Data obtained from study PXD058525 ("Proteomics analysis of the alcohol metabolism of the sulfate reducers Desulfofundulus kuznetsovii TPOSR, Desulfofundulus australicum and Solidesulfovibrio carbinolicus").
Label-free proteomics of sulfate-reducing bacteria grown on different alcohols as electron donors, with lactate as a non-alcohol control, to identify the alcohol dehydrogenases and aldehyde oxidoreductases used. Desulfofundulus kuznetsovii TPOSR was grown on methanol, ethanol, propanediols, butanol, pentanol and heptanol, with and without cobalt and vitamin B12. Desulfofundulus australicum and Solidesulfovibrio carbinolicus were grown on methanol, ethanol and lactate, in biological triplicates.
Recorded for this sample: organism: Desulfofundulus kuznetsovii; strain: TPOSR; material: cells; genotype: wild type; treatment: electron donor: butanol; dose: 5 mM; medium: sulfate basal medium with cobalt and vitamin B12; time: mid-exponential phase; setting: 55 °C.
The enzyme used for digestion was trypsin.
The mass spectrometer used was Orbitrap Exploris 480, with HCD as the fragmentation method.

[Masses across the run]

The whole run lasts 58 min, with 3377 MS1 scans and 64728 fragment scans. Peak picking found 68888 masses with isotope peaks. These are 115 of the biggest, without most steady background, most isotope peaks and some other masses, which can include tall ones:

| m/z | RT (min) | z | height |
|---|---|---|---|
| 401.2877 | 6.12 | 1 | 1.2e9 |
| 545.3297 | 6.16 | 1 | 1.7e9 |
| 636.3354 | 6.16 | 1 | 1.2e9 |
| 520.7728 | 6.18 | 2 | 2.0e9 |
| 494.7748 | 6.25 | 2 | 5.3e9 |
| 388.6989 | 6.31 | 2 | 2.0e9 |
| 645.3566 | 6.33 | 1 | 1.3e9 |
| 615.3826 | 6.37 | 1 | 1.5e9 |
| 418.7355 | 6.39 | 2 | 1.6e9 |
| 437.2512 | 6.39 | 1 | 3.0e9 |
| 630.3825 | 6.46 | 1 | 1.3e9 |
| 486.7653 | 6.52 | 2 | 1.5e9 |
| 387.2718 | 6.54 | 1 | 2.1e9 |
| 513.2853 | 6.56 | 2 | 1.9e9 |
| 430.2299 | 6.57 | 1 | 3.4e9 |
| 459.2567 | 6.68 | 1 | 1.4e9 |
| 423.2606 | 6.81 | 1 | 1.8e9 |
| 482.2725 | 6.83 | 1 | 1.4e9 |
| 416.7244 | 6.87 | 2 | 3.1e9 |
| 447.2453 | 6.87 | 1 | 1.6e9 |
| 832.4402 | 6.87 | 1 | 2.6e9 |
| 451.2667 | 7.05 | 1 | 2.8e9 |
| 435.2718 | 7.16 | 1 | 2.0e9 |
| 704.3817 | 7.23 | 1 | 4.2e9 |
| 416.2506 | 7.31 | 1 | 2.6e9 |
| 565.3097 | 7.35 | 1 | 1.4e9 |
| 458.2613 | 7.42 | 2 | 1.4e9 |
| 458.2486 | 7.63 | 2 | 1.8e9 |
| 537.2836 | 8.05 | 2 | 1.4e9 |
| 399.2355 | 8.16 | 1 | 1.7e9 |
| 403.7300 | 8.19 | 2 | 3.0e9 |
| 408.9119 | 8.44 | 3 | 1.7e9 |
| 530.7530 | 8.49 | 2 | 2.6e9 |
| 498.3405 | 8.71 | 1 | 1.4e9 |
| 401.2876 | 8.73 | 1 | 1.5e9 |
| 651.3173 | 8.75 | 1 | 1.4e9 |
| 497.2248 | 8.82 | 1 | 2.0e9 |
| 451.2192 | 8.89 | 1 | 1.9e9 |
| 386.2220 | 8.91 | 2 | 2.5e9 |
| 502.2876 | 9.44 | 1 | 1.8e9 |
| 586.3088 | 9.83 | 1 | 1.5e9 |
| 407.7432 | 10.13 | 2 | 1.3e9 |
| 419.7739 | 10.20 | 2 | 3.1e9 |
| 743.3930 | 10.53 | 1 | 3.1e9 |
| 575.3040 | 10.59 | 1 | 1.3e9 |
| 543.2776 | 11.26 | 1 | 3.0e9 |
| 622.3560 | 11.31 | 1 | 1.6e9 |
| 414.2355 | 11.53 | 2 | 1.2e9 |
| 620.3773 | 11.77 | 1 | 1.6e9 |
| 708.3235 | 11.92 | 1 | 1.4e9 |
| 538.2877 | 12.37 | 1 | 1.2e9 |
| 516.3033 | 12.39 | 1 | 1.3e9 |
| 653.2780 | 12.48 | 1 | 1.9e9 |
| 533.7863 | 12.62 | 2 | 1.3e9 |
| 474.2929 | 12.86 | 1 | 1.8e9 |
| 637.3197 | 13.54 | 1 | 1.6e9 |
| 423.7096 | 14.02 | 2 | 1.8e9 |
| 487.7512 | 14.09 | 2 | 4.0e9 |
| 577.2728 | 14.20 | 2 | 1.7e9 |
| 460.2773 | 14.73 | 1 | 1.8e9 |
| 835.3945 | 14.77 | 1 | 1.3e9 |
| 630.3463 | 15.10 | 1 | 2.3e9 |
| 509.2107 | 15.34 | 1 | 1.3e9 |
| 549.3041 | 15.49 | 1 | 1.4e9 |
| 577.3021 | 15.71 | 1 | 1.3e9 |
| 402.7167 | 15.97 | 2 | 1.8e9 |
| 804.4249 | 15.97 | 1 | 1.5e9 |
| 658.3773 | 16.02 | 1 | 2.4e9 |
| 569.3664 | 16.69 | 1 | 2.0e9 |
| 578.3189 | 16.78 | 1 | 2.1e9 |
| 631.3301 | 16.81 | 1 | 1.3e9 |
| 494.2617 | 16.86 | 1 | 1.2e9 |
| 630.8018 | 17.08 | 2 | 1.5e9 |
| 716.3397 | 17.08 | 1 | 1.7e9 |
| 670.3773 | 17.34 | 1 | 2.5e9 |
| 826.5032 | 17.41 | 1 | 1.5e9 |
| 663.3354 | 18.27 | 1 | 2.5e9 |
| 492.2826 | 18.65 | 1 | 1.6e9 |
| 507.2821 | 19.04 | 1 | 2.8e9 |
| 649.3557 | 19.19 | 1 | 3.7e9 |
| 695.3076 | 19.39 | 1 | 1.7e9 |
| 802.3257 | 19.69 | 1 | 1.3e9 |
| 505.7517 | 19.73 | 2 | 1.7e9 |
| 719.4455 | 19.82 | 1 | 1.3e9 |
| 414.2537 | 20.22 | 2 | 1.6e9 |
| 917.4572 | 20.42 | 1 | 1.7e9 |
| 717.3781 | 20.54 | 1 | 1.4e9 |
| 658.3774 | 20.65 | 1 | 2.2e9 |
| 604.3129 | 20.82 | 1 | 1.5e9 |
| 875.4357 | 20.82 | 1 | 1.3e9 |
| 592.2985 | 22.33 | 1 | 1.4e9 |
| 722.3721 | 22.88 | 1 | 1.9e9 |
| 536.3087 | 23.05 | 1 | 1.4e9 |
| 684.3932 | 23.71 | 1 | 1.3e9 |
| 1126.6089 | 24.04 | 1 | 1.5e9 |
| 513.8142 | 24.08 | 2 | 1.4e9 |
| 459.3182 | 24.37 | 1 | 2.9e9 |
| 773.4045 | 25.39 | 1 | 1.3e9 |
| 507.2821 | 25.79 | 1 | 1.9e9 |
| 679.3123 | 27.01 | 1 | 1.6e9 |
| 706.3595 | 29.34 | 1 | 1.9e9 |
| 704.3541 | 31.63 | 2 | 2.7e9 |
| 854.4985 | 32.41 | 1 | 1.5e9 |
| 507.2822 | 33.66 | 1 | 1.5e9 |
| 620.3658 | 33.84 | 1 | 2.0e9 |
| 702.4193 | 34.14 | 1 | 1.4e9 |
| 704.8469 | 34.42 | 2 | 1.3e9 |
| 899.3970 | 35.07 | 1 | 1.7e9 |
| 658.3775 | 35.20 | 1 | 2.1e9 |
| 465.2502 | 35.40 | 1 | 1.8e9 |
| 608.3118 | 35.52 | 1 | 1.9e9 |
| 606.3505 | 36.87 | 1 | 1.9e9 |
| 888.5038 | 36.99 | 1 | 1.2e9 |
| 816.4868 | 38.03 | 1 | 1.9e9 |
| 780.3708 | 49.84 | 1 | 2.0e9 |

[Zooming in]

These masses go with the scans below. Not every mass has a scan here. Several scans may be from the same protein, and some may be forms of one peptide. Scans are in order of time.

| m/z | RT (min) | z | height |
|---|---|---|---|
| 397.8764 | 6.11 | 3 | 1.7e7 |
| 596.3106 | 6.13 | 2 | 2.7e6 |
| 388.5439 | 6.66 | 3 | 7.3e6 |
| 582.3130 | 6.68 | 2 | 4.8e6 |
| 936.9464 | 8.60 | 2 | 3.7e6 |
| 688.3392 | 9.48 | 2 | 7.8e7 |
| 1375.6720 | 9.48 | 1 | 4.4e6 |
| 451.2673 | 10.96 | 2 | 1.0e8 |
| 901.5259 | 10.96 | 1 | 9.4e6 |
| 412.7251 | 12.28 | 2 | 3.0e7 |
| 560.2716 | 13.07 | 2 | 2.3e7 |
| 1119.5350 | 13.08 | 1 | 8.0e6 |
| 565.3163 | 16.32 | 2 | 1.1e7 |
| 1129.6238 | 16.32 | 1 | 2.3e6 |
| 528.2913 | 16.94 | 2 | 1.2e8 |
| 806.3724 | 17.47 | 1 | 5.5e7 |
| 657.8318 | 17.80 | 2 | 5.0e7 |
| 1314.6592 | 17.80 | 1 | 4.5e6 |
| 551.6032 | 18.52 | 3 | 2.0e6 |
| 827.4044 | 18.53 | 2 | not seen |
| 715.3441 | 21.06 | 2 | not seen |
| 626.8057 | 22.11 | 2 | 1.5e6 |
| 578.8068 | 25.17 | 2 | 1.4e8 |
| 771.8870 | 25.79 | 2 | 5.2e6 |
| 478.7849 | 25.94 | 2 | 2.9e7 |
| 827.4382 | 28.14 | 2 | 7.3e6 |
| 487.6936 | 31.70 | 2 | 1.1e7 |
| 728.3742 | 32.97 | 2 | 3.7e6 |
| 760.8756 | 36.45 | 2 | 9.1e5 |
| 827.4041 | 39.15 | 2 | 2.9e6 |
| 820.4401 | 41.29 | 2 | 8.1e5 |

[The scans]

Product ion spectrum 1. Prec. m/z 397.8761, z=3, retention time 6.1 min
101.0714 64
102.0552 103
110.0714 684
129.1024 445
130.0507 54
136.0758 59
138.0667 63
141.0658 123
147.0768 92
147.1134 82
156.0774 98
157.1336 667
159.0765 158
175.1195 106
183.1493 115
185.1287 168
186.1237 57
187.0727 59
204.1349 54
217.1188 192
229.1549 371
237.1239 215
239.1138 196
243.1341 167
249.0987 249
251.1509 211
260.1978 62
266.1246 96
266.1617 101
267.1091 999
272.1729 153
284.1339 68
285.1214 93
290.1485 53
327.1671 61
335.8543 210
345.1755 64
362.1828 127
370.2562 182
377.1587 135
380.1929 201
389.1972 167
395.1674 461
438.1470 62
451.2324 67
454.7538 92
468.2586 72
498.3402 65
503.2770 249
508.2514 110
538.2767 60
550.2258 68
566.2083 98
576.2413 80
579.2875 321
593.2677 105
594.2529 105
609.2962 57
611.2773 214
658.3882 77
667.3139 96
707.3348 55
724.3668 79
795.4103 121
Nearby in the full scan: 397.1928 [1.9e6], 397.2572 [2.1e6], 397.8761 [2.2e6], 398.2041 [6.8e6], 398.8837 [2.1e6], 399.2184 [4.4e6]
Interpretation: GEPIKEHEPR, 95%
From: Methylenetetrahydrofolate reductase (SAMN02745219_00964, A0A1M6DLP4, Desulfofundulus thermosubterraneus)
Labelled peaks:
immonium E	102.0552
immonium H	110.0714
a2	159.0765
y1	175.1195
b2	187.0727
y2	272.1729
y8+++	335.8543
y6-H2O++	389.1972
y7++	454.7538
y8++	503.2770
y4	538.2767
y5	667.3139
y6	795.4103

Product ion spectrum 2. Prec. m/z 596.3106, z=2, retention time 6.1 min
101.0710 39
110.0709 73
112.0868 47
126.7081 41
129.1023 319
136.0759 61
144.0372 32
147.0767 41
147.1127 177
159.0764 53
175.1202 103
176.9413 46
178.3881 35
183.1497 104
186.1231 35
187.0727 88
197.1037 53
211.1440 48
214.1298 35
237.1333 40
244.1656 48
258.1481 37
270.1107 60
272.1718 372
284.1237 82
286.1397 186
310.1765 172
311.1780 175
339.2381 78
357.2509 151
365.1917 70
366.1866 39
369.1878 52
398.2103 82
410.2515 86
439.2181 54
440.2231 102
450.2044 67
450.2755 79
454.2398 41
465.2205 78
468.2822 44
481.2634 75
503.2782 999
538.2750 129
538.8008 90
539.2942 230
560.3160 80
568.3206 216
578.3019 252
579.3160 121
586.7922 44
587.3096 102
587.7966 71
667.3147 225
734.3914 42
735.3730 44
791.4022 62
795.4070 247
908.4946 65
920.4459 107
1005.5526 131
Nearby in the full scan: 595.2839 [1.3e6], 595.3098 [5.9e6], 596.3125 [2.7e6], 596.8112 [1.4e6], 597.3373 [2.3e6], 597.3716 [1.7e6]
The same neutral mass as scan 1, in a different charge state and at about the same time. The peaks in common include scan 1's b2, y1, y2, y4, y5, y6 and y8++.
Interpretation: GEPIKEHEPR, 99%
From: Methylenetetrahydrofolate reductase (SAMN02745219_00964, A0A1M6DLP4, Desulfofundulus thermosubterraneus)
Labelled peaks:
immonium H	110.0709
immonium R-NH3	112.0868
a2	159.0764
y1	175.1202
PI-CO internal	183.1497
b2	187.0727
PI internal	211.1440
y2	272.1718
b3	284.1237
PIK internal	339.2381
y6++	398.2103
EPIK internal	468.2822
y8++	503.2782
y4	538.2750
prec-H2O++	587.3096
prec-NH3++	587.7966
y5	667.3147
b7	791.4022
y6	795.4070
y7	908.4946
b8	920.4459
y8	1005.5526

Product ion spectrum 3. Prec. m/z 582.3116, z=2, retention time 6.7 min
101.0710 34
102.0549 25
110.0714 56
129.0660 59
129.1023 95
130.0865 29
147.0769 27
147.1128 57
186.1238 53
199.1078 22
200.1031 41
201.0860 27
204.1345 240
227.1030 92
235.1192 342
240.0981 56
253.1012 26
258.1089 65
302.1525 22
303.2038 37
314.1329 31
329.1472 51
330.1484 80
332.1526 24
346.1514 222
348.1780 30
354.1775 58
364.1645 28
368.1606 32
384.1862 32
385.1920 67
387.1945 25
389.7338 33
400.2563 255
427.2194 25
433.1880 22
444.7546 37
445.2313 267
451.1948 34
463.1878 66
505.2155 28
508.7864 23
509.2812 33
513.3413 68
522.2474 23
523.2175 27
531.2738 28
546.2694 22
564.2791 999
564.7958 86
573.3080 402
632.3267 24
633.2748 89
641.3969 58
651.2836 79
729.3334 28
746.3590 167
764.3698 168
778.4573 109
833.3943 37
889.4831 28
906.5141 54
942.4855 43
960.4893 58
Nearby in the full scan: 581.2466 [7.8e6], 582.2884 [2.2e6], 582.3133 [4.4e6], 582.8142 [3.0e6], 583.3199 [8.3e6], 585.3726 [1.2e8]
Interpretation: EQQHQLPVGK, 99%
From: Citrate lyase subunit beta / citryl-CoA lyase (SAMN02745219_00139, A0A1M6AGQ1, Desulfofundulus thermosubterraneus)
Labelled peaks:
immonium Q	101.0710
a1	102.0549
immonium H	110.0714
y1-H2O	129.1023
y1-NH3	130.0865
y1	147.1128
y2-H2O	186.1238
y2	204.1345
b2-H2O	240.0981
b2	258.1089
y3	303.2038
b3-H2O	368.1606
y7++	389.7338
y4	400.2563
b4-H2O	505.2155
y9-NH3++	509.2812
y5	513.3413
prec-H2O++	573.3080
b5-H2O	633.2748
y6	641.3969
b5	651.2836
b6-H2O	746.3590
b6	764.3698
y7	778.4573
y8-NH3	889.4831
y8	906.5141
b8-H2O	942.4855
b8	960.4893

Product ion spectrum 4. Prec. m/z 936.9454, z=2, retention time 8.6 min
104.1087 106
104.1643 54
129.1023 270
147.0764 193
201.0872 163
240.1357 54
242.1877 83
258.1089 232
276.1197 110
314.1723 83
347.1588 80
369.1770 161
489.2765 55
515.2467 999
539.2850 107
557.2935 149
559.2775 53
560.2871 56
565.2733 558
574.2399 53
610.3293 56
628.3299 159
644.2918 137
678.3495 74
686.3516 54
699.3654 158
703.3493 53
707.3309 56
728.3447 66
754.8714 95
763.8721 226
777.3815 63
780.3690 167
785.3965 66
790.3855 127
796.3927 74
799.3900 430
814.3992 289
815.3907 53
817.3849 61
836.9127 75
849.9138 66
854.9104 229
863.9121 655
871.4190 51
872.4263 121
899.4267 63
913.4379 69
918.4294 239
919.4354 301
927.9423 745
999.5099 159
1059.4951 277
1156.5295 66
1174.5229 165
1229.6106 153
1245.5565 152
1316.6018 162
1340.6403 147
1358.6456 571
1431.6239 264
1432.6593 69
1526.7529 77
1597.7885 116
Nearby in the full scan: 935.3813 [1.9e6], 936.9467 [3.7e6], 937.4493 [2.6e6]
Interpretation: EALKDAADSKAEEPAAEQ, 99%
From: Resolvase, N terminal domain (SAMN02745218_00715, A0A1M4VQS4, Desulfofundulus australicus)
Labelled peaks:
y1	147.0764
b2	201.0872
PAA internal	240.1357
LK internal	242.1877
y2-H2O	258.1089
y2	276.1197
b3	314.1723
y3	347.1588
EPAA internal	369.1770
y5	515.2467
b5-H2O	539.2850
b5	557.2935
b6-H2O	610.3293
b6	628.3299
y6	644.2918
b7	699.3654
b14++	728.3447
b15-H2O++	754.8714
b15++	763.8721
y15++	780.3690
b16-H2O++	790.3855
b8-H2O	796.3927
b16++	799.3900
b8	814.3992
y16++	836.9127
b17-H2O++	854.9104
b17++	863.9121
y17++	872.4263
prec-H2O++	927.9423
y10	1059.4951
y11-H2O	1156.5295
y11	1174.5229
b12	1229.6106
y12	1245.5565
y13	1316.6018
b13-H2O	1340.6403
b13	1358.6456
y14	1431.6239
b15	1526.7529
b16	1597.7885

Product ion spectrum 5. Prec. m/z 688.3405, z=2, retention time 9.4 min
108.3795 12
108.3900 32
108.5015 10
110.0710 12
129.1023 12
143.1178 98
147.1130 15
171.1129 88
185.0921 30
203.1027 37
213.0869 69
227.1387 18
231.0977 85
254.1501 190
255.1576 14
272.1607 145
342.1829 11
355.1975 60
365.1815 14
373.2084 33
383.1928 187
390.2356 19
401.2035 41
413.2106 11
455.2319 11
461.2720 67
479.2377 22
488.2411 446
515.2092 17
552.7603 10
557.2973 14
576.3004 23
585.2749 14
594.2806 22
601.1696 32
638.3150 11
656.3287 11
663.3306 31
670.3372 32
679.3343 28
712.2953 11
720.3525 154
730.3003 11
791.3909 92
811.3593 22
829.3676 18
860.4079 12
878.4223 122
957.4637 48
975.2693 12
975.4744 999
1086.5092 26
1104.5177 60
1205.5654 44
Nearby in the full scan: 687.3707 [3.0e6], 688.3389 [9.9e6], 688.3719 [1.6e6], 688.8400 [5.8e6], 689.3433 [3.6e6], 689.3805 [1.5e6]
Interpretation: GLTEPSAGSDAGSVK, 99%
From: a variant or close relative of Acyl-CoA dehydrogenase (SAMN02745219_03186, A0A1M6LLM1, Desulfofundulus thermosubterraneus)
Labelled peaks:
y1-H2O	129.1023
a2	143.1178
y1	147.1130
b2	171.1129
PS internal	185.0921
TE-CO internal	203.1027
TE-H2O internal	213.0869
TE internal	231.0977
b3-H2O	254.1501
b3	272.1607
y4-NH3	373.2084
b4-H2O	383.1928
y4	390.2356
b4	401.2035
y5	461.2720
y11-H2O++	479.2377
y11++	488.2411
PSAGSD internal	515.2092
y12++	552.7603
y6	576.3004
y13-H2O++	594.2806
b7-H2O	638.3150
b7	656.3287
y7	663.3306
prec-H2O++	679.3343
y8	720.3525
y9	791.3909
y10-H2O	860.4079
y10	878.4223
y11-H2O	957.4637
y11	975.4744
y12-H2O	1086.5092
y12	1104.5177
y13	1205.5654

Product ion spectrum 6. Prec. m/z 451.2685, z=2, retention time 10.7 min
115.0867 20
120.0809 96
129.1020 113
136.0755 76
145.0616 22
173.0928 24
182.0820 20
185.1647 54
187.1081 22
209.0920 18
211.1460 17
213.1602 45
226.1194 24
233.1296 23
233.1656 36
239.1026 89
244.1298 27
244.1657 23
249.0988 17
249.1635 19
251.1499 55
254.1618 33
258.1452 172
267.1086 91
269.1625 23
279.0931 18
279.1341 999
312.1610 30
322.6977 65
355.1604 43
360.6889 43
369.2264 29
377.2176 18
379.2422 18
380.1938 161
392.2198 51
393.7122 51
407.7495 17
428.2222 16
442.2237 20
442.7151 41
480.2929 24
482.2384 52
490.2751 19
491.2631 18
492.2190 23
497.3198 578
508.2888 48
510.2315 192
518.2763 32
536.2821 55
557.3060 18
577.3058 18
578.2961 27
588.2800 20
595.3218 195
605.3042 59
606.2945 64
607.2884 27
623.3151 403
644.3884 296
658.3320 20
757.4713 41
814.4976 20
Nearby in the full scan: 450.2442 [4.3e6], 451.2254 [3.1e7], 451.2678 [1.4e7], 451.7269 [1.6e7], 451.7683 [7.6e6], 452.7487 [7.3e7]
Interpretation: SGLFPRPK, 95%
From: Methylenetetrahydrofolate reductase (SAMN02745219_00964, A0A1M6DLP4, Desulfofundulus thermosubterraneus)
Labelled peaks:
immonium F	120.0809
y1-H2O	129.1020
b2	145.0616
y2	244.1657
y4++	249.1635
b3	258.1452
y5++	322.6977
y6++	379.2422
y7++	407.7495
y4-NH3	480.2929
y4	497.3198
y5	644.3884
y6	757.4713
y7	814.4976

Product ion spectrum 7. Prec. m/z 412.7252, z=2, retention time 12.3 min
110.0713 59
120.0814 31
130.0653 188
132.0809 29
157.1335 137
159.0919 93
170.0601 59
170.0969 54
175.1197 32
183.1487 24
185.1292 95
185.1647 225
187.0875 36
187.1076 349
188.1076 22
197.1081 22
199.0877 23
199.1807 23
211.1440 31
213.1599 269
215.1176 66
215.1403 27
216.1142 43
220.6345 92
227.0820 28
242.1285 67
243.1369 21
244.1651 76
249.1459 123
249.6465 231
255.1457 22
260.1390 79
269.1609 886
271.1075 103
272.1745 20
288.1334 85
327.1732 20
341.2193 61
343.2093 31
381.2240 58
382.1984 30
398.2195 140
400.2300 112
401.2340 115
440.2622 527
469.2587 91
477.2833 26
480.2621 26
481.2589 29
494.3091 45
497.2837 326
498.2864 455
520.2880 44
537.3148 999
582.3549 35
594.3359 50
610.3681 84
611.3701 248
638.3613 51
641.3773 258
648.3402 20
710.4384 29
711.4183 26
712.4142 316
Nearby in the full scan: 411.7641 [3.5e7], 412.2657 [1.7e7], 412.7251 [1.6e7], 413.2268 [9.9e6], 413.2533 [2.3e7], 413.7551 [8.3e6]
Interpretation: WTPPAPR, 99%
From: Dihydroxy-acid dehydratase (ilvD, A0A1M6E5L9, Desulfofundulus thermosubterraneus)
Labelled peaks:
immonium W	159.0919
y1	175.1197
y4++	220.6345
y2-NH3	255.1457
a2	260.1390
y5++	269.1609
y2	272.1745
b2	288.1334
y3	343.2093
y4	440.2622
y5-NH3	520.2880
y5	537.3148
y6	638.3613

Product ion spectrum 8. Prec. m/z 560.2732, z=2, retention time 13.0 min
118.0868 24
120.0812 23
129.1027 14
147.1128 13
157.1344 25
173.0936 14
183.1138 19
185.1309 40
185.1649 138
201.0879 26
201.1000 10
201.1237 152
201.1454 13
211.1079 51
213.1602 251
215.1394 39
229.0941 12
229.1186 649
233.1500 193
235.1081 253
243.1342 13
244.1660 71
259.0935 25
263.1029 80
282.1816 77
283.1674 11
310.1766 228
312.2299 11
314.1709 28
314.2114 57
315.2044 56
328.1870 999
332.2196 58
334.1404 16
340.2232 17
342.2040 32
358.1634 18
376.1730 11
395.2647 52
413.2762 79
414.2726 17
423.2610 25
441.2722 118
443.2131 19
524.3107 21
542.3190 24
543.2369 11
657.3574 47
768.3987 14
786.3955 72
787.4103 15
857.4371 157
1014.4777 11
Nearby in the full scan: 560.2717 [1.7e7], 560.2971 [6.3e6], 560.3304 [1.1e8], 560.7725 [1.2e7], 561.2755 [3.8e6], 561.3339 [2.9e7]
Interpretation: DFAENEVAPK, 99%
From: Acyl-CoA dehydrogenase (SAMN02745219_03186, A0A1M6LLM1, Desulfofundulus thermosubterraneus)
Labelled peaks:
immonium F	120.0812
y1-H2O	129.1027
y1	147.1128
a2	235.1081
y2	244.1660
b2	263.1029
y3	315.2044
b3	334.1404
y4	414.2726
y6	657.3574
y7	786.3955
y8	857.4371

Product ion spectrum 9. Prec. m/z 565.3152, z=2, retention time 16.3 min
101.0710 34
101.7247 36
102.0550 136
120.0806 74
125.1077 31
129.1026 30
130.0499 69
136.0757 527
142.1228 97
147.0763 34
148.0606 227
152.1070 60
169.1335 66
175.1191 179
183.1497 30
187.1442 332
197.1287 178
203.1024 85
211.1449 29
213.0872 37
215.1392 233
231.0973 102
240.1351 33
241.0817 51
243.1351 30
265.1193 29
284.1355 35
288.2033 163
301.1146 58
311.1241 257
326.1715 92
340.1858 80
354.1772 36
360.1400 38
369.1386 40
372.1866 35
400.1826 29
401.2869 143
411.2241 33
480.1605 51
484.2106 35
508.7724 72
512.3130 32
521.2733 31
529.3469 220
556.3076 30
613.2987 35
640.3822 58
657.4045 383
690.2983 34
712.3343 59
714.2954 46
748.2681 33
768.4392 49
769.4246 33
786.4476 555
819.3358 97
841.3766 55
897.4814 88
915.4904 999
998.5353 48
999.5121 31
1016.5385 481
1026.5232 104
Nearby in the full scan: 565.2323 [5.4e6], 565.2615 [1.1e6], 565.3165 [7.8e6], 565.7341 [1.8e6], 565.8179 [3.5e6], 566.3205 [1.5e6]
Interpretation: LTEEQQLLR, 99%
From: Acyl-CoA dehydrogenase (SAMN02745219_03186, A0A1M6LLM1, Desulfofundulus thermosubterraneus)
Labelled peaks:
immonium Q	101.0710
immonium E	102.0550
y1	175.1191
a2	187.1442
b2-H2O	197.1287
TE-CO internal	203.1024
TE-H2O internal	213.0872
b2	215.1392
TE internal	231.0973
y2	288.2033
b3-H2O	326.1715
TEE internal	360.1400
y3	401.2869
y8++	508.7724
y4	529.3469
prec-H2O++	556.3076
y5-NH3	640.3822
y5	657.4045
y6-H2O	768.4392
y6-NH3	769.4246
y6	786.4476
y7-H2O	897.4814
y7	915.4904
y8-H2O	998.5353
y8-NH3	999.5121
y8	1016.5385

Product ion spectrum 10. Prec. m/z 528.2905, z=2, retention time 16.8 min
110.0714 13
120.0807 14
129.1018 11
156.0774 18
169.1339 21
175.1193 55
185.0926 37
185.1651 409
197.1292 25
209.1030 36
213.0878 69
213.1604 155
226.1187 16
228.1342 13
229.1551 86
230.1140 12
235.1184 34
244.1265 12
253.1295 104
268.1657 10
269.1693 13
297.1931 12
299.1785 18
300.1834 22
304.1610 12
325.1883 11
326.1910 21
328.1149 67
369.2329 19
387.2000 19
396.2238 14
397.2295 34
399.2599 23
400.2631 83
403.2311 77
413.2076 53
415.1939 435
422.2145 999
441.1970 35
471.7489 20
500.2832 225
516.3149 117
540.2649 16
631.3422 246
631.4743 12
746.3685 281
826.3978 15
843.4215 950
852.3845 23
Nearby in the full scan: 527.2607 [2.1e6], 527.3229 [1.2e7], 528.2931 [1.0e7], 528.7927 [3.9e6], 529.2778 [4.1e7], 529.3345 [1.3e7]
Interpretation: IVPDDIVER, 99%
From: Methylenetetrahydrofolate reductase (SAMN02745219_00964, A0A1M6DLP4, Desulfofundulus thermosubterraneus)
Labelled peaks:
VP-CO internal	169.1339
y1	175.1193
PD-CO internal	185.0926
a2	185.1651
VP internal	197.1292
PD internal	213.0878
b2	213.1604
y2	304.1610
PDD internal	328.1149
y3	403.2311
y7-H2O++	413.2076
y7++	422.2145
PDDI internal	441.1970
y8++	471.7489
y4	516.3149
b5	540.2649
y5	631.3422
y6	746.3685
y7-NH3	826.3978
y7	843.4215

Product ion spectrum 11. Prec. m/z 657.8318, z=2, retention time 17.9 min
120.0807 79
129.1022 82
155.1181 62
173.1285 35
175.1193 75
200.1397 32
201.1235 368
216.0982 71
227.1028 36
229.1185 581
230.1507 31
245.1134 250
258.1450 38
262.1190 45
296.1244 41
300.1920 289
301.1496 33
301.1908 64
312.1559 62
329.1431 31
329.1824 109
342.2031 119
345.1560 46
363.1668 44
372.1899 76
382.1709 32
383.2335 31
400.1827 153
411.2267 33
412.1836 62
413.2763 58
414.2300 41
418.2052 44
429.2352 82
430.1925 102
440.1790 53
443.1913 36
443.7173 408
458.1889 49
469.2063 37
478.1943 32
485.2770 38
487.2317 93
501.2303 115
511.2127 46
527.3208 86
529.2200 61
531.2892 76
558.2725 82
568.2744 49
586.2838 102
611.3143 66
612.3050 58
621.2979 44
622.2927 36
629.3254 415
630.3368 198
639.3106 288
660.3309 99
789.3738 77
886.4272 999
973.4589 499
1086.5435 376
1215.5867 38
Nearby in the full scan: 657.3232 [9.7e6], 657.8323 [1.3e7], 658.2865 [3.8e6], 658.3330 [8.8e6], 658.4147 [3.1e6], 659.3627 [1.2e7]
Interpretation: VELSPEEIQDR, 99%
From: Dihydroxy-acid dehydratase (ilvD, A0A1M6E5L9, Desulfofundulus thermosubterraneus)
Labelled peaks:
y1	175.1193
a2	201.1235
PE internal	227.1028
b2	229.1185
b3	342.2031
b4-H2O	411.2267
y3	418.2052
b4	429.2352
y7++	443.7173
y8++	487.2317
y4	531.2892
y5	660.3309
y6	789.3738
y7	886.4272
y8	973.4589
y9	1086.5435
y10	1215.5867

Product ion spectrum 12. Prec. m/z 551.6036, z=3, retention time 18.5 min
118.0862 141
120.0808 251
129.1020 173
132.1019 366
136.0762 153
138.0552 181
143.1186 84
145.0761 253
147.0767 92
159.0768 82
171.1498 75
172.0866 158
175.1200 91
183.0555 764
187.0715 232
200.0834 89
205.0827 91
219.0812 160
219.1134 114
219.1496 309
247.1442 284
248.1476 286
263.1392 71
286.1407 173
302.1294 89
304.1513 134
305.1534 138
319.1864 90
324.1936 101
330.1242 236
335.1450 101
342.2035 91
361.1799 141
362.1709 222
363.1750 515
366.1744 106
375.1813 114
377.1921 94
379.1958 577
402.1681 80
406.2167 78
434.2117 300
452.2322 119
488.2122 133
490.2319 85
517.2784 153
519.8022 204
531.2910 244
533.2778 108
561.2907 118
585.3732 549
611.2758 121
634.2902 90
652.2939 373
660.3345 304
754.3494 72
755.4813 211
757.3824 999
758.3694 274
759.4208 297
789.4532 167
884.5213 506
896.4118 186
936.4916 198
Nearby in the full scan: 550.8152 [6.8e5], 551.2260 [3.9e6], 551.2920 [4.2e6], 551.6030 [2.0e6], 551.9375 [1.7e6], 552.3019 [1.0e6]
Interpretation: TGDKYSPFPEEINR, 99%
From: UDP-N-acetylglucosamine 2-epimerase (non-hydrolyzing) (SAMN02745219_02058, A0A1M6HN96, Desulfofundulus thermosubterraneus)
Labelled peaks:
immonium F	120.0808
immonium Y	136.0762
b2	159.0768
y1	175.1200
b7-H2O++	366.1744
b7++	375.1813
y6++	379.1958
y4	531.2910
b6-H2O	634.2902
b6	652.2939
y5	660.3345
y6	757.3824
b8	896.4118

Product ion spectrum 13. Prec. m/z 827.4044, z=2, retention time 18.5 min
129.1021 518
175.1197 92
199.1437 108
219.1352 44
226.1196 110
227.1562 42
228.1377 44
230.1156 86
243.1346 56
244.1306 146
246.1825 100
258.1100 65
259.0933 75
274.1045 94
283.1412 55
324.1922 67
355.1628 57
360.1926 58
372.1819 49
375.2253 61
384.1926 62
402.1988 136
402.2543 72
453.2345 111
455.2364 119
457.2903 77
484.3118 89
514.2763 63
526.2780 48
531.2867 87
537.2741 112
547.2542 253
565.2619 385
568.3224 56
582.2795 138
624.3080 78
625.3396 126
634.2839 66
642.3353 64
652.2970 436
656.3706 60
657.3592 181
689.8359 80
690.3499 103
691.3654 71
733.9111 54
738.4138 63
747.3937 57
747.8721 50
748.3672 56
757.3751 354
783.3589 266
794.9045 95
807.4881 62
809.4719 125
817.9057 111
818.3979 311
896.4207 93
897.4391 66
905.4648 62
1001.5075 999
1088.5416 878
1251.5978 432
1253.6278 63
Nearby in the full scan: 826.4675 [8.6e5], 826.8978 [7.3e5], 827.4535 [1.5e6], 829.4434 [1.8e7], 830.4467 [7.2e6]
Interpretation: TGDKYSPFPEEINR with an M+1 precursor, 99%
From: UDP-N-acetylglucosamine 2-epimerase (non-hydrolyzing) (SAMN02745219_02058, A0A1M6HN96, Desulfofundulus thermosubterraneus)
Labelled peaks:
y1	175.1197
EI internal	243.1346
DK internal	244.1306
EE internal	259.0933
b3	274.1045
b4-H2O	384.1926
b4	402.1988
y4	531.2867
b5-H2O	547.2542
b5	565.2619
b6-H2O	634.2839
b6	652.2970
y11++	690.3499
y12++	747.8721
y12++ isotope	748.3672
y6	757.3751
prec-H2O++	817.9057
prec-NH3++	818.3979
b8	896.4207
y8	1001.5075
y9	1088.5416
y10	1251.5978

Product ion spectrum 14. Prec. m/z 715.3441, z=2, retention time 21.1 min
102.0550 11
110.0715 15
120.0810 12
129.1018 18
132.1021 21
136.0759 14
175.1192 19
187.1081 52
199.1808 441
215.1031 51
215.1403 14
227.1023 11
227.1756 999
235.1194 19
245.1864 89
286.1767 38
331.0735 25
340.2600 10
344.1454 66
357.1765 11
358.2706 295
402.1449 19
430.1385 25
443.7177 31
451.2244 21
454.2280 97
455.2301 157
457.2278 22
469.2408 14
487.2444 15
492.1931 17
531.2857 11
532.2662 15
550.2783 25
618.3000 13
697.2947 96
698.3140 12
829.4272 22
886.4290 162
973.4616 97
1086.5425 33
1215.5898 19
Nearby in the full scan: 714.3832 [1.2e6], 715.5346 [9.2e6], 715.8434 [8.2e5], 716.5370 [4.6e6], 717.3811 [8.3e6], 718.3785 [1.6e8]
Relative to scan 11, the neutral mass is about 115.02 Da heavier. Shared peaks include that scan's y1, y4, y7, y7++, y8, y9 and y10. Shifted by that mass: scan 11's b2 to 344.1454 (b3 here), b3 to 457.2278 (b4 here).
Interpretation: DVELSPEEIQDR, 99%
From: Dihydroxy-acid dehydratase (ilvD, A0A1M6E5L9, Desulfofundulus thermosubterraneus)
Labelled peaks:
immonium E	102.0550
y1	175.1192
a2	187.1081
b2	215.1031
b3	344.1454
y7++	443.7177
b4	457.2278
y4	531.2857
y7	886.4290
y8	973.4616
y9	1086.5425
y10	1215.5898

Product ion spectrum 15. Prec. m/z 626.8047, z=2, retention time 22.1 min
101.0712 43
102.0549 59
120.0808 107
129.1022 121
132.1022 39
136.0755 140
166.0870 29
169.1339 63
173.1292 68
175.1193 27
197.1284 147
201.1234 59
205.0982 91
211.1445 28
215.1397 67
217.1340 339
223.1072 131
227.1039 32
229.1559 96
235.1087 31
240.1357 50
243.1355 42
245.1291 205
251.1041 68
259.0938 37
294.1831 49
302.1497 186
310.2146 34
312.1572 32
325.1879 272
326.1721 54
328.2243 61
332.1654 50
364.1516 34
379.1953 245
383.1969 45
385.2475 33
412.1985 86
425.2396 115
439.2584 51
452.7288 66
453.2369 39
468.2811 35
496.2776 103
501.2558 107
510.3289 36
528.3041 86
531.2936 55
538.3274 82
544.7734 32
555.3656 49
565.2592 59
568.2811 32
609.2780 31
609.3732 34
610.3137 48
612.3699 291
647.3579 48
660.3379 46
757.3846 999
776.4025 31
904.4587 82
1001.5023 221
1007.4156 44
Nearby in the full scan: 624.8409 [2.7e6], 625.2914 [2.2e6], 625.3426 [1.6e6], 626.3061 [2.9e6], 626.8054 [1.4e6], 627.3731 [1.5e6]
Interpretation: YSPFPEEINR with an M+1 precursor, 99%
From: UDP-N-acetylglucosamine 2-epimerase (non-hydrolyzing) (SAMN02745219_02058, A0A1M6HN96, Desulfofundulus thermosubterraneus)
Labelled peaks:
immonium E	102.0549
immonium F	120.0808
immonium Y	136.0755
y1	175.1193
a2	223.1072
b2	251.1041
y6++	379.1953
y7++	452.7288
y8++	501.2558
y4	531.2936
y9++	544.7734
y5	660.3379
y6	757.3846
y7	904.4587
y8	1001.5023

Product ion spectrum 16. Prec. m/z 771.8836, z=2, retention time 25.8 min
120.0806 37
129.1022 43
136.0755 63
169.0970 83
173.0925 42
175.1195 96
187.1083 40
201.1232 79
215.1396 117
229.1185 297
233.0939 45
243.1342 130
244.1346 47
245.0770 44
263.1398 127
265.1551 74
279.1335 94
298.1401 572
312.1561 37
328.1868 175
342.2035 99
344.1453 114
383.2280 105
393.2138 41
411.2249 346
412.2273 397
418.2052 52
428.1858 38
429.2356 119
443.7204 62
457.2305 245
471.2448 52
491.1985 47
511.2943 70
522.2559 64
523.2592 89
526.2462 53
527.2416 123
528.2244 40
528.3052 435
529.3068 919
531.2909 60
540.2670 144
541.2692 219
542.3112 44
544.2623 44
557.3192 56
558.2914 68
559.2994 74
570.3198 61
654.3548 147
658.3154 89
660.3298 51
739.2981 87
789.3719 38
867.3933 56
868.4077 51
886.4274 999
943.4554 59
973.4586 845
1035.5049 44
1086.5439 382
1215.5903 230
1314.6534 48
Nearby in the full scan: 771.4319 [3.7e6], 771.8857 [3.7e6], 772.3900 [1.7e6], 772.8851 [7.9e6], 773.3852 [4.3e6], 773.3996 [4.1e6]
Compared with scan 14, the neutral mass is about 113.08 Da heavier. The peaks in common include that scan's y1, y4, y7, y7++, y8, y9 and y10. Moved by the same mass: that scan's b2 to 328.1868 (b3 here), b3 to 457.2305 (b4 here), b4 to 570.3198 (b5 here).
Interpretation: LDVELSPEEIQDR, 90%
From: Dihydroxy-acid dehydratase (ilvD, A0A1M6E5L9, Desulfofundulus thermosubterraneus)
Labelled peaks:
y1	175.1195
a2	201.1232
b2	229.1185
b3	328.1868
VEL internal	342.2035
DVE internal	344.1453
y3	418.2052
a4	429.2356
y7++	443.7204
b4	457.2305
y4	531.2909
b5	570.3198
y5	660.3298
y6	789.3719
y7	886.4274
y8	973.4586
y9	1086.5439
y10	1215.5903
y11	1314.6534

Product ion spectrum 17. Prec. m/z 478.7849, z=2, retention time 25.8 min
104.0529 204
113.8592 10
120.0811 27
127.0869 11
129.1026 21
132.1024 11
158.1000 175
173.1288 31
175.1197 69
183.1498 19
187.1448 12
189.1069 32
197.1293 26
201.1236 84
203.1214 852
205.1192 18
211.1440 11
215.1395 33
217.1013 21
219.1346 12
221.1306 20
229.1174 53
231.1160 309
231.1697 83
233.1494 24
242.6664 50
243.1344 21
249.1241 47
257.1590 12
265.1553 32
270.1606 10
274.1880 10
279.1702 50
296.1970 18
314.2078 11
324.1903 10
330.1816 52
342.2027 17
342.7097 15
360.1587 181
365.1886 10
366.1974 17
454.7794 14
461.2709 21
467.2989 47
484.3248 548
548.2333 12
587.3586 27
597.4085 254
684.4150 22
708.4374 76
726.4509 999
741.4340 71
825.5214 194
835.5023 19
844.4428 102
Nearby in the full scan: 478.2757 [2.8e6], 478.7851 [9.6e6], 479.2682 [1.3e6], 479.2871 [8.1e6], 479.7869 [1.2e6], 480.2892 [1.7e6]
Interpretation: MVELPIVR, 99%
From: Citrate lyase subunit beta / citryl-CoA lyase (SAMN02745219_00139, A0A1M6AGQ1, Desulfofundulus thermosubterraneus)
Labelled peaks:
immonium M	104.0529
y1	175.1197
LP-CO internal	183.1498
VE-CO internal	201.1236
a2	203.1214
LP internal	211.1440
EL-CO internal	215.1395
VE internal	229.1174
b2	231.1160
y4++	242.6664
EL internal	243.1344
y2-NH3	257.1590
y2	274.1880
VEL-H2O internal	324.1903
VEL internal	342.2027
b3	360.1587
y4-NH3	467.2989
y4	484.3248
y5	597.4085
y6-H2O	708.4374
y6	726.4509
y7	825.5214

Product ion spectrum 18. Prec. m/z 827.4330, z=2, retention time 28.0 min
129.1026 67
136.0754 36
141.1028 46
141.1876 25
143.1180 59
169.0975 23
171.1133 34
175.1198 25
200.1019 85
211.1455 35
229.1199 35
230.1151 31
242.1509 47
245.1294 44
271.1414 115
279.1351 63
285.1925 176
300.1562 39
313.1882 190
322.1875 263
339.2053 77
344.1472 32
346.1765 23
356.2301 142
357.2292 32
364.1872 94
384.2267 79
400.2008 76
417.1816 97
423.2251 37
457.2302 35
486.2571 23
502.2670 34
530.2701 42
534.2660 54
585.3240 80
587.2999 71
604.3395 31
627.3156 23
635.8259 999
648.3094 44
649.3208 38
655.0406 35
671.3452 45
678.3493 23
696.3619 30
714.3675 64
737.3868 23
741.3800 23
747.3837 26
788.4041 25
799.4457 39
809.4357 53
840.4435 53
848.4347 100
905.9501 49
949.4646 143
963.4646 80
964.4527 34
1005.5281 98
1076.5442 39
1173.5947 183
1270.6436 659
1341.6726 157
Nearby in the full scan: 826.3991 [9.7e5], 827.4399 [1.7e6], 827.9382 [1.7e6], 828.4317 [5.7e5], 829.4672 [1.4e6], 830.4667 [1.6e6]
Interpretation: AAGIAPPLDTVNPDFR, 99%
From: Citrate lyase subunit beta / citryl-CoA lyase (SAMN02745219_00139, A0A1M6AGQ1, Desulfofundulus thermosubterraneus)
Labelled peaks:
AP-CO internal	141.1028
GI-CO internal	143.1180
AP internal	169.0975
GI internal	171.1133
y1	175.1198
b3	200.1019
PL internal	211.1455
LD internal	229.1199
AGI internal	242.1509
a4	285.1925
b4	313.1882
y2	322.1875
GIAP internal	339.2053
a5	356.2301
b5	384.2267
PPLD internal	423.2251
y4	534.2660
y10++	587.2999
y11-NH3++	627.3156
y11++	635.8259
y5	648.3094
y12++	671.3452
y6	747.3837
y7	848.4347
y8	963.4646
y9	1076.5442
y10	1173.5947
y11	1270.6436
y12	1341.6726

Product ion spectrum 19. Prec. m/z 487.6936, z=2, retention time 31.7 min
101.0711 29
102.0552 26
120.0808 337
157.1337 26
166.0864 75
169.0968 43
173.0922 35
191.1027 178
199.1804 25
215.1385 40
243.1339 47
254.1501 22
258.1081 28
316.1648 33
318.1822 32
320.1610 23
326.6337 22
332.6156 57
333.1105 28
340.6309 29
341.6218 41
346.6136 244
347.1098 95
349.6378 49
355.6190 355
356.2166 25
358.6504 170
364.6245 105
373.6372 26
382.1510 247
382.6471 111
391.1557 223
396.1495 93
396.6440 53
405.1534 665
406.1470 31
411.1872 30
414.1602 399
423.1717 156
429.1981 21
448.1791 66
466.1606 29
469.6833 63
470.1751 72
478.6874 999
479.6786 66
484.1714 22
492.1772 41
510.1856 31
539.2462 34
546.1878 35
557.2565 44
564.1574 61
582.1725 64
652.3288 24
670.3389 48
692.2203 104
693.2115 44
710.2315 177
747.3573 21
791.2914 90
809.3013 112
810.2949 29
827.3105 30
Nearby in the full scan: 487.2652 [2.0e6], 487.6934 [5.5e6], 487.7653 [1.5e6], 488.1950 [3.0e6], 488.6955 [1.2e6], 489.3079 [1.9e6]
Interpretation: not identified

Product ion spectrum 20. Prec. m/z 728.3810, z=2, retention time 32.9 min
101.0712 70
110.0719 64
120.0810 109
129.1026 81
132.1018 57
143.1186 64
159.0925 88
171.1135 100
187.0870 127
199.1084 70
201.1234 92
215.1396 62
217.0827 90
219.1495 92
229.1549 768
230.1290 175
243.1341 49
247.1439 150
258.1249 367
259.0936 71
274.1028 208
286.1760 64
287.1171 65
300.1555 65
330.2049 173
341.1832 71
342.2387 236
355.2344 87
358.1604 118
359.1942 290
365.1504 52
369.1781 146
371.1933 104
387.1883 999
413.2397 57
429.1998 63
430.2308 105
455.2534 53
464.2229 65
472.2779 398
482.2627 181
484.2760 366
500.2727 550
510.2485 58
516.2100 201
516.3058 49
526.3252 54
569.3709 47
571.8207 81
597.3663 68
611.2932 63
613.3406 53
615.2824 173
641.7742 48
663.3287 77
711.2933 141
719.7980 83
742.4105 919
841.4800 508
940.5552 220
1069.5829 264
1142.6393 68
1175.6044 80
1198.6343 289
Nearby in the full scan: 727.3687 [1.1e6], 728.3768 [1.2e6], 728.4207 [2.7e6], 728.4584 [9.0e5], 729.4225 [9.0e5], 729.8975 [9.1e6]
Interpretation: AWEEVVPEIVER, 99%
From: Methylenetetrahydrofolate reductase (SAMN02745219_00964, A0A1M6DLP4, Desulfofundulus thermosubterraneus)
Labelled peaks:
immonium W	159.0925
a2	230.1290
b2	258.1249
EEV internal	358.1604
b4	516.2100
b5	615.2824
y6	742.4105
y7	841.4800
y8	940.5552
y9	1069.5829
y10	1198.6343

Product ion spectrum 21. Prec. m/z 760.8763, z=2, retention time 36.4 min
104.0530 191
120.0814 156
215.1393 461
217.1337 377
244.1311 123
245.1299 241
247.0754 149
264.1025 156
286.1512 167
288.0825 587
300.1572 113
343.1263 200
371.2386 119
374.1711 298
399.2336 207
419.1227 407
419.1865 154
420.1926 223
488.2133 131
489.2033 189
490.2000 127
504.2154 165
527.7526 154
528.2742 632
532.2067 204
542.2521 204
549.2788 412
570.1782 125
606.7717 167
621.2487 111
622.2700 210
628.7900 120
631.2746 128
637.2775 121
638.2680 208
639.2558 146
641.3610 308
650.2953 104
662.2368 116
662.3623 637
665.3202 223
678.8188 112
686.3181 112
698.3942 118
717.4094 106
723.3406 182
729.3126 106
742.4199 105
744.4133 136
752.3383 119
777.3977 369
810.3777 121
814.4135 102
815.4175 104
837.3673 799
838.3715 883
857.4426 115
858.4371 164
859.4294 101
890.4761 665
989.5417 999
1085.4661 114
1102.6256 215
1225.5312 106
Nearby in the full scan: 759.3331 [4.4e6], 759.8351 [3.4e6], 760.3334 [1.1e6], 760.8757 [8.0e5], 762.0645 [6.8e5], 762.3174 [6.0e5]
Interpretation: DGDMIVIDIPNYR, 99%
From: Dihydroxy-acid dehydratase (ilvD, A0A1M6E5L9, Desulfofundulus thermosubterraneus)
Labelled peaks:
immonium M	104.0530
b3	288.0825
b4	419.1227
a5	504.2154
b5	532.2067
y4	549.2788
b6	631.2746
y5	662.3623
y7	890.4761
y8	989.5417
y9	1102.6256

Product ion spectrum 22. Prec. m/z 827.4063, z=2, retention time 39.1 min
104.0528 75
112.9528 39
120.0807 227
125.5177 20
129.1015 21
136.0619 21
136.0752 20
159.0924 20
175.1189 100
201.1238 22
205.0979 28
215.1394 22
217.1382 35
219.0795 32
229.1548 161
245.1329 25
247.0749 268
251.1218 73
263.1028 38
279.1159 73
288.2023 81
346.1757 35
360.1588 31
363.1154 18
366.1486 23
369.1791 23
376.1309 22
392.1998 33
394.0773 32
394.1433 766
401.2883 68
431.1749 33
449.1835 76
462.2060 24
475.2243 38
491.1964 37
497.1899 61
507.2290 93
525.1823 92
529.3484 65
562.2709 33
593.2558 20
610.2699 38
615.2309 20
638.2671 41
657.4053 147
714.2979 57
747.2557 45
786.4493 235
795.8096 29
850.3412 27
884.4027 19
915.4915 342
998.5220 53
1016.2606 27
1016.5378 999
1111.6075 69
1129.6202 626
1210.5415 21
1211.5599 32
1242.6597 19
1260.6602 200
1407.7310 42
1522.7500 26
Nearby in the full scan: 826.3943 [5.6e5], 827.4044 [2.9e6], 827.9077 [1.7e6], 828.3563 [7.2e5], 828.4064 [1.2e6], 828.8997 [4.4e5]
Compared with scan 9, the neutral mass is about 524.18 Da heavier. The peaks in common include scan 9's y1, y2, y3, y4, y5, y6, y7 and y8.
Interpretation: MDFMLTEEQQLLR, 99%
From: Acyl-CoA dehydrogenase (SAMN02745219_03186, A0A1M6LLM1, Desulfofundulus thermosubterraneus)
Labelled peaks:
immonium M	104.0528
immonium F	120.0807
y1	175.1189
LT internal	215.1394
ML-CO internal	217.1382
a2	219.0795
ML internal	245.1329
b2	247.0749
FM-CO internal	251.1218
DF internal	263.1028
FM internal	279.1159
y2	288.2023
a3	366.1486
b3-H2O	376.1309
FML internal	392.1998
b3	394.1433
y3	401.2883
MLTE internal	475.2243
a4	497.1899
DFML internal	507.2290
b4	525.1823
y4	529.3484
a5	610.2699
b5	638.2671
y5	657.4053
y6	786.4493
b7-H2O	850.3412
y7	915.4915
y8-H2O	998.5220
y8	1016.5378
y9-H2O	1111.6075
y9	1129.6202
y10-H2O	1242.6597
y10	1260.6602
y11	1407.7310
y12	1522.7500

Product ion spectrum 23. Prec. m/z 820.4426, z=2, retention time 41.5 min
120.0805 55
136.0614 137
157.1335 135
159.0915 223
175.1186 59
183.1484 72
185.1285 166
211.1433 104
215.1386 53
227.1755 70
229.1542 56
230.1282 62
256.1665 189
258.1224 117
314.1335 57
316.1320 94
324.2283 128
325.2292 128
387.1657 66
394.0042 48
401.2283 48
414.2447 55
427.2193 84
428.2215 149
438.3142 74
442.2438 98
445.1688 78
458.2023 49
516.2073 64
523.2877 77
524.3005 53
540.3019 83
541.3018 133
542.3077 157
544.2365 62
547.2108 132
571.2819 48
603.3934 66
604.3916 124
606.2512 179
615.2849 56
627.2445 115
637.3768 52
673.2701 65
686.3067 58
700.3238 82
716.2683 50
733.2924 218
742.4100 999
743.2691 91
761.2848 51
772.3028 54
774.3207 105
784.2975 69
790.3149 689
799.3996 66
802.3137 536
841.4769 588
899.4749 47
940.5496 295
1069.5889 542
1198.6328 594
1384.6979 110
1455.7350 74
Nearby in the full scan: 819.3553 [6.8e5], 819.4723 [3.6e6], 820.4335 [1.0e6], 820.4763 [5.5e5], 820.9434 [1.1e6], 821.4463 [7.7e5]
Compared with scan 20, this peptide measures about 184.12 Da heavier. The peaks in common include scan 20's y6, y7, y8, y9 and y10. Shifted by that mass: that scan's b2 to 442.2438 (b4 here), b4 to 700.3238 (b6 here), b5 to 799.3996 (b7 here).
Interpretation: AIAWEEVVPEIVER, 99%
From: Methylenetetrahydrofolate reductase (SAMN02745219_00964, A0A1M6DLP4, Desulfofundulus thermosubterraneus)
Labelled peaks:
a2	157.1335
immonium W	159.0915
y1	175.1186
b2	185.1285
AW-CO internal	230.1282
b3	256.1665
AW internal	258.1224
AWE internal	387.1657
b4	442.2438
WEE internal	445.1688
AWEE internal	516.2073
WEEV internal	544.2365
b5	571.2819
b6	700.3238
y6	742.4100
b7	799.3996
y7	841.4769
y8	940.5496
y9	1069.5889
y10	1198.6328
y11	1384.6979
y12	1455.7350

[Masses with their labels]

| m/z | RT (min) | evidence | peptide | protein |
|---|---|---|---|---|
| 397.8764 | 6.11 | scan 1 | GEPIKEHEPR | Methylenetetrahydrofolate reductase (A0A1M6DLP4) |
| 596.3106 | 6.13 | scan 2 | GEPIKEHEPR | Methylenetetrahydrofolate reductase (A0A1M6DLP4) |
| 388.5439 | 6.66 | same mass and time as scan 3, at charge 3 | EQQHQLPVGK | Citrate lyase subunit beta / citryl-CoA lyase (A0A1M6AGQ1) |
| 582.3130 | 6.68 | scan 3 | EQQHQLPVGK | Citrate lyase subunit beta / citryl-CoA lyase (A0A1M6AGQ1) |
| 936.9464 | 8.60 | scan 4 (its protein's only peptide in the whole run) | EALKDAADSKAEEPAAEQ | Resolvase, N terminal domain (A0A1M4VQS4) (rests on one peptide) |
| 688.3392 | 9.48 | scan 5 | GLTEPSAGSDAGSVK | a variant or close relative of Acyl-CoA dehydrogenase (A0A1M6LLM1) |
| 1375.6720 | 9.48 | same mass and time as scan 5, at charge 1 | GLTEPSAGSDAGSVK | a variant or close relative of Acyl-CoA dehydrogenase (A0A1M6LLM1) |
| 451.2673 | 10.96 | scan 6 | SGLFPRPK | Methylenetetrahydrofolate reductase (A0A1M6DLP4) |
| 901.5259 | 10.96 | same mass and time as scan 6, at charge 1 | SGLFPRPK | Methylenetetrahydrofolate reductase (A0A1M6DLP4) |
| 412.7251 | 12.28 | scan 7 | WTPPAPR | ilvD |
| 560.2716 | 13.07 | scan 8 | DFAENEVAPK | Acyl-CoA dehydrogenase (A0A1M6LLM1) |
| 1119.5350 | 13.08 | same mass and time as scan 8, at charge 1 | DFAENEVAPK | Acyl-CoA dehydrogenase (A0A1M6LLM1) |
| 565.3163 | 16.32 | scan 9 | LTEEQQLLR | Acyl-CoA dehydrogenase (A0A1M6LLM1) |
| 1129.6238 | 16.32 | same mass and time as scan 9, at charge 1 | LTEEQQLLR | Acyl-CoA dehydrogenase (A0A1M6LLM1) |
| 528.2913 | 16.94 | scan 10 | IVPDDIVER | Methylenetetrahydrofolate reductase (A0A1M6DLP4) |
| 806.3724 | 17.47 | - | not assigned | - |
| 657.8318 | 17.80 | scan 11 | VELSPEEIQDR | ilvD |
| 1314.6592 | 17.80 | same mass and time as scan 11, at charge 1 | VELSPEEIQDR | ilvD |
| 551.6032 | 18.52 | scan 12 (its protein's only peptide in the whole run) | TGDKYSPFPEEINR | UDP-N-acetylglucosamine 2-epimerase (non-hydrolyzing) (A0A1M6HN96) (rests on one peptide) |
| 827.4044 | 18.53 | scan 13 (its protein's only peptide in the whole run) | TGDKYSPFPEEINR with an M+1 precursor | UDP-N-acetylglucosamine 2-epimerase (non-hydrolyzing) (A0A1M6HN96) (rests on one peptide) |
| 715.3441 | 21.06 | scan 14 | DVELSPEEIQDR | ilvD |
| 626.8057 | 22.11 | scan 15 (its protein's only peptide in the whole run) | YSPFPEEINR with an M+1 precursor | UDP-N-acetylglucosamine 2-epimerase (non-hydrolyzing) (A0A1M6HN96) (rests on one peptide) |
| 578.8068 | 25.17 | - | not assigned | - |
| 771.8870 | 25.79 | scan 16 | LDVELSPEEIQDR | ilvD |
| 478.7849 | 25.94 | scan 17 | MVELPIVR | Citrate lyase subunit beta / citryl-CoA lyase (A0A1M6AGQ1) |
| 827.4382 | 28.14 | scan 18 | AAGIAPPLDTVNPDFR | Citrate lyase subunit beta / citryl-CoA lyase (A0A1M6AGQ1) |
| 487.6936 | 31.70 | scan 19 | not assigned | - |
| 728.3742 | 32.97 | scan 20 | AWEEVVPEIVER | Methylenetetrahydrofolate reductase (A0A1M6DLP4) |
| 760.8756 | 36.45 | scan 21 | DGDMIVIDIPNYR | ilvD |
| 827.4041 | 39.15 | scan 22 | MDFMLTEEQQLLR | Acyl-CoA dehydrogenase (A0A1M6LLM1) |
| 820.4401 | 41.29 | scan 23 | AIAWEEVVPEIVER | Methylenetetrahydrofolate reductase (A0A1M6DLP4) |

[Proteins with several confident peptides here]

- Scans 1, 2, 6, 10, 20 and 23: 5 peptides of Methylenetetrahydrofolate reductase (SAMN02745219_00964, A0A1M6DLP4, Desulfofundulus thermosubterraneus). These scans cover residues 147-156, 241-249 and 284-305 of its 307 residues.
- Scans 3, 17 and 18: 3 peptides of Citrate lyase subunit beta / citryl-CoA lyase (SAMN02745219_00139, A0A1M6AGQ1, Desulfofundulus thermosubterraneus). These scans cover residues 110-119, 182-197 and 266-273 of its 287 residues.
- Scans 5, 8, 9 and 22: 4 peptides of Acyl-CoA dehydrogenase (SAMN02745219_03186, A0A1M6LLM1, Desulfofundulus thermosubterraneus) or of its close relatives.
- Scans 7, 11, 14, 16 and 21: 5 peptides of Dihydroxy-acid dehydratase (ilvD, A0A1M6E5L9, Desulfofundulus thermosubterraneus). These scans cover residues 494-519 and 523-529 of its 552 residues.
- Scans 12, 13 and 15: 2 peptides of UDP-N-acetylglucosamine 2-epimerase (non-hydrolyzing) (SAMN02745219_02058, A0A1M6HN96, Desulfofundulus thermosubterraneus). These scans cover residues 124-137 of its 381 residues.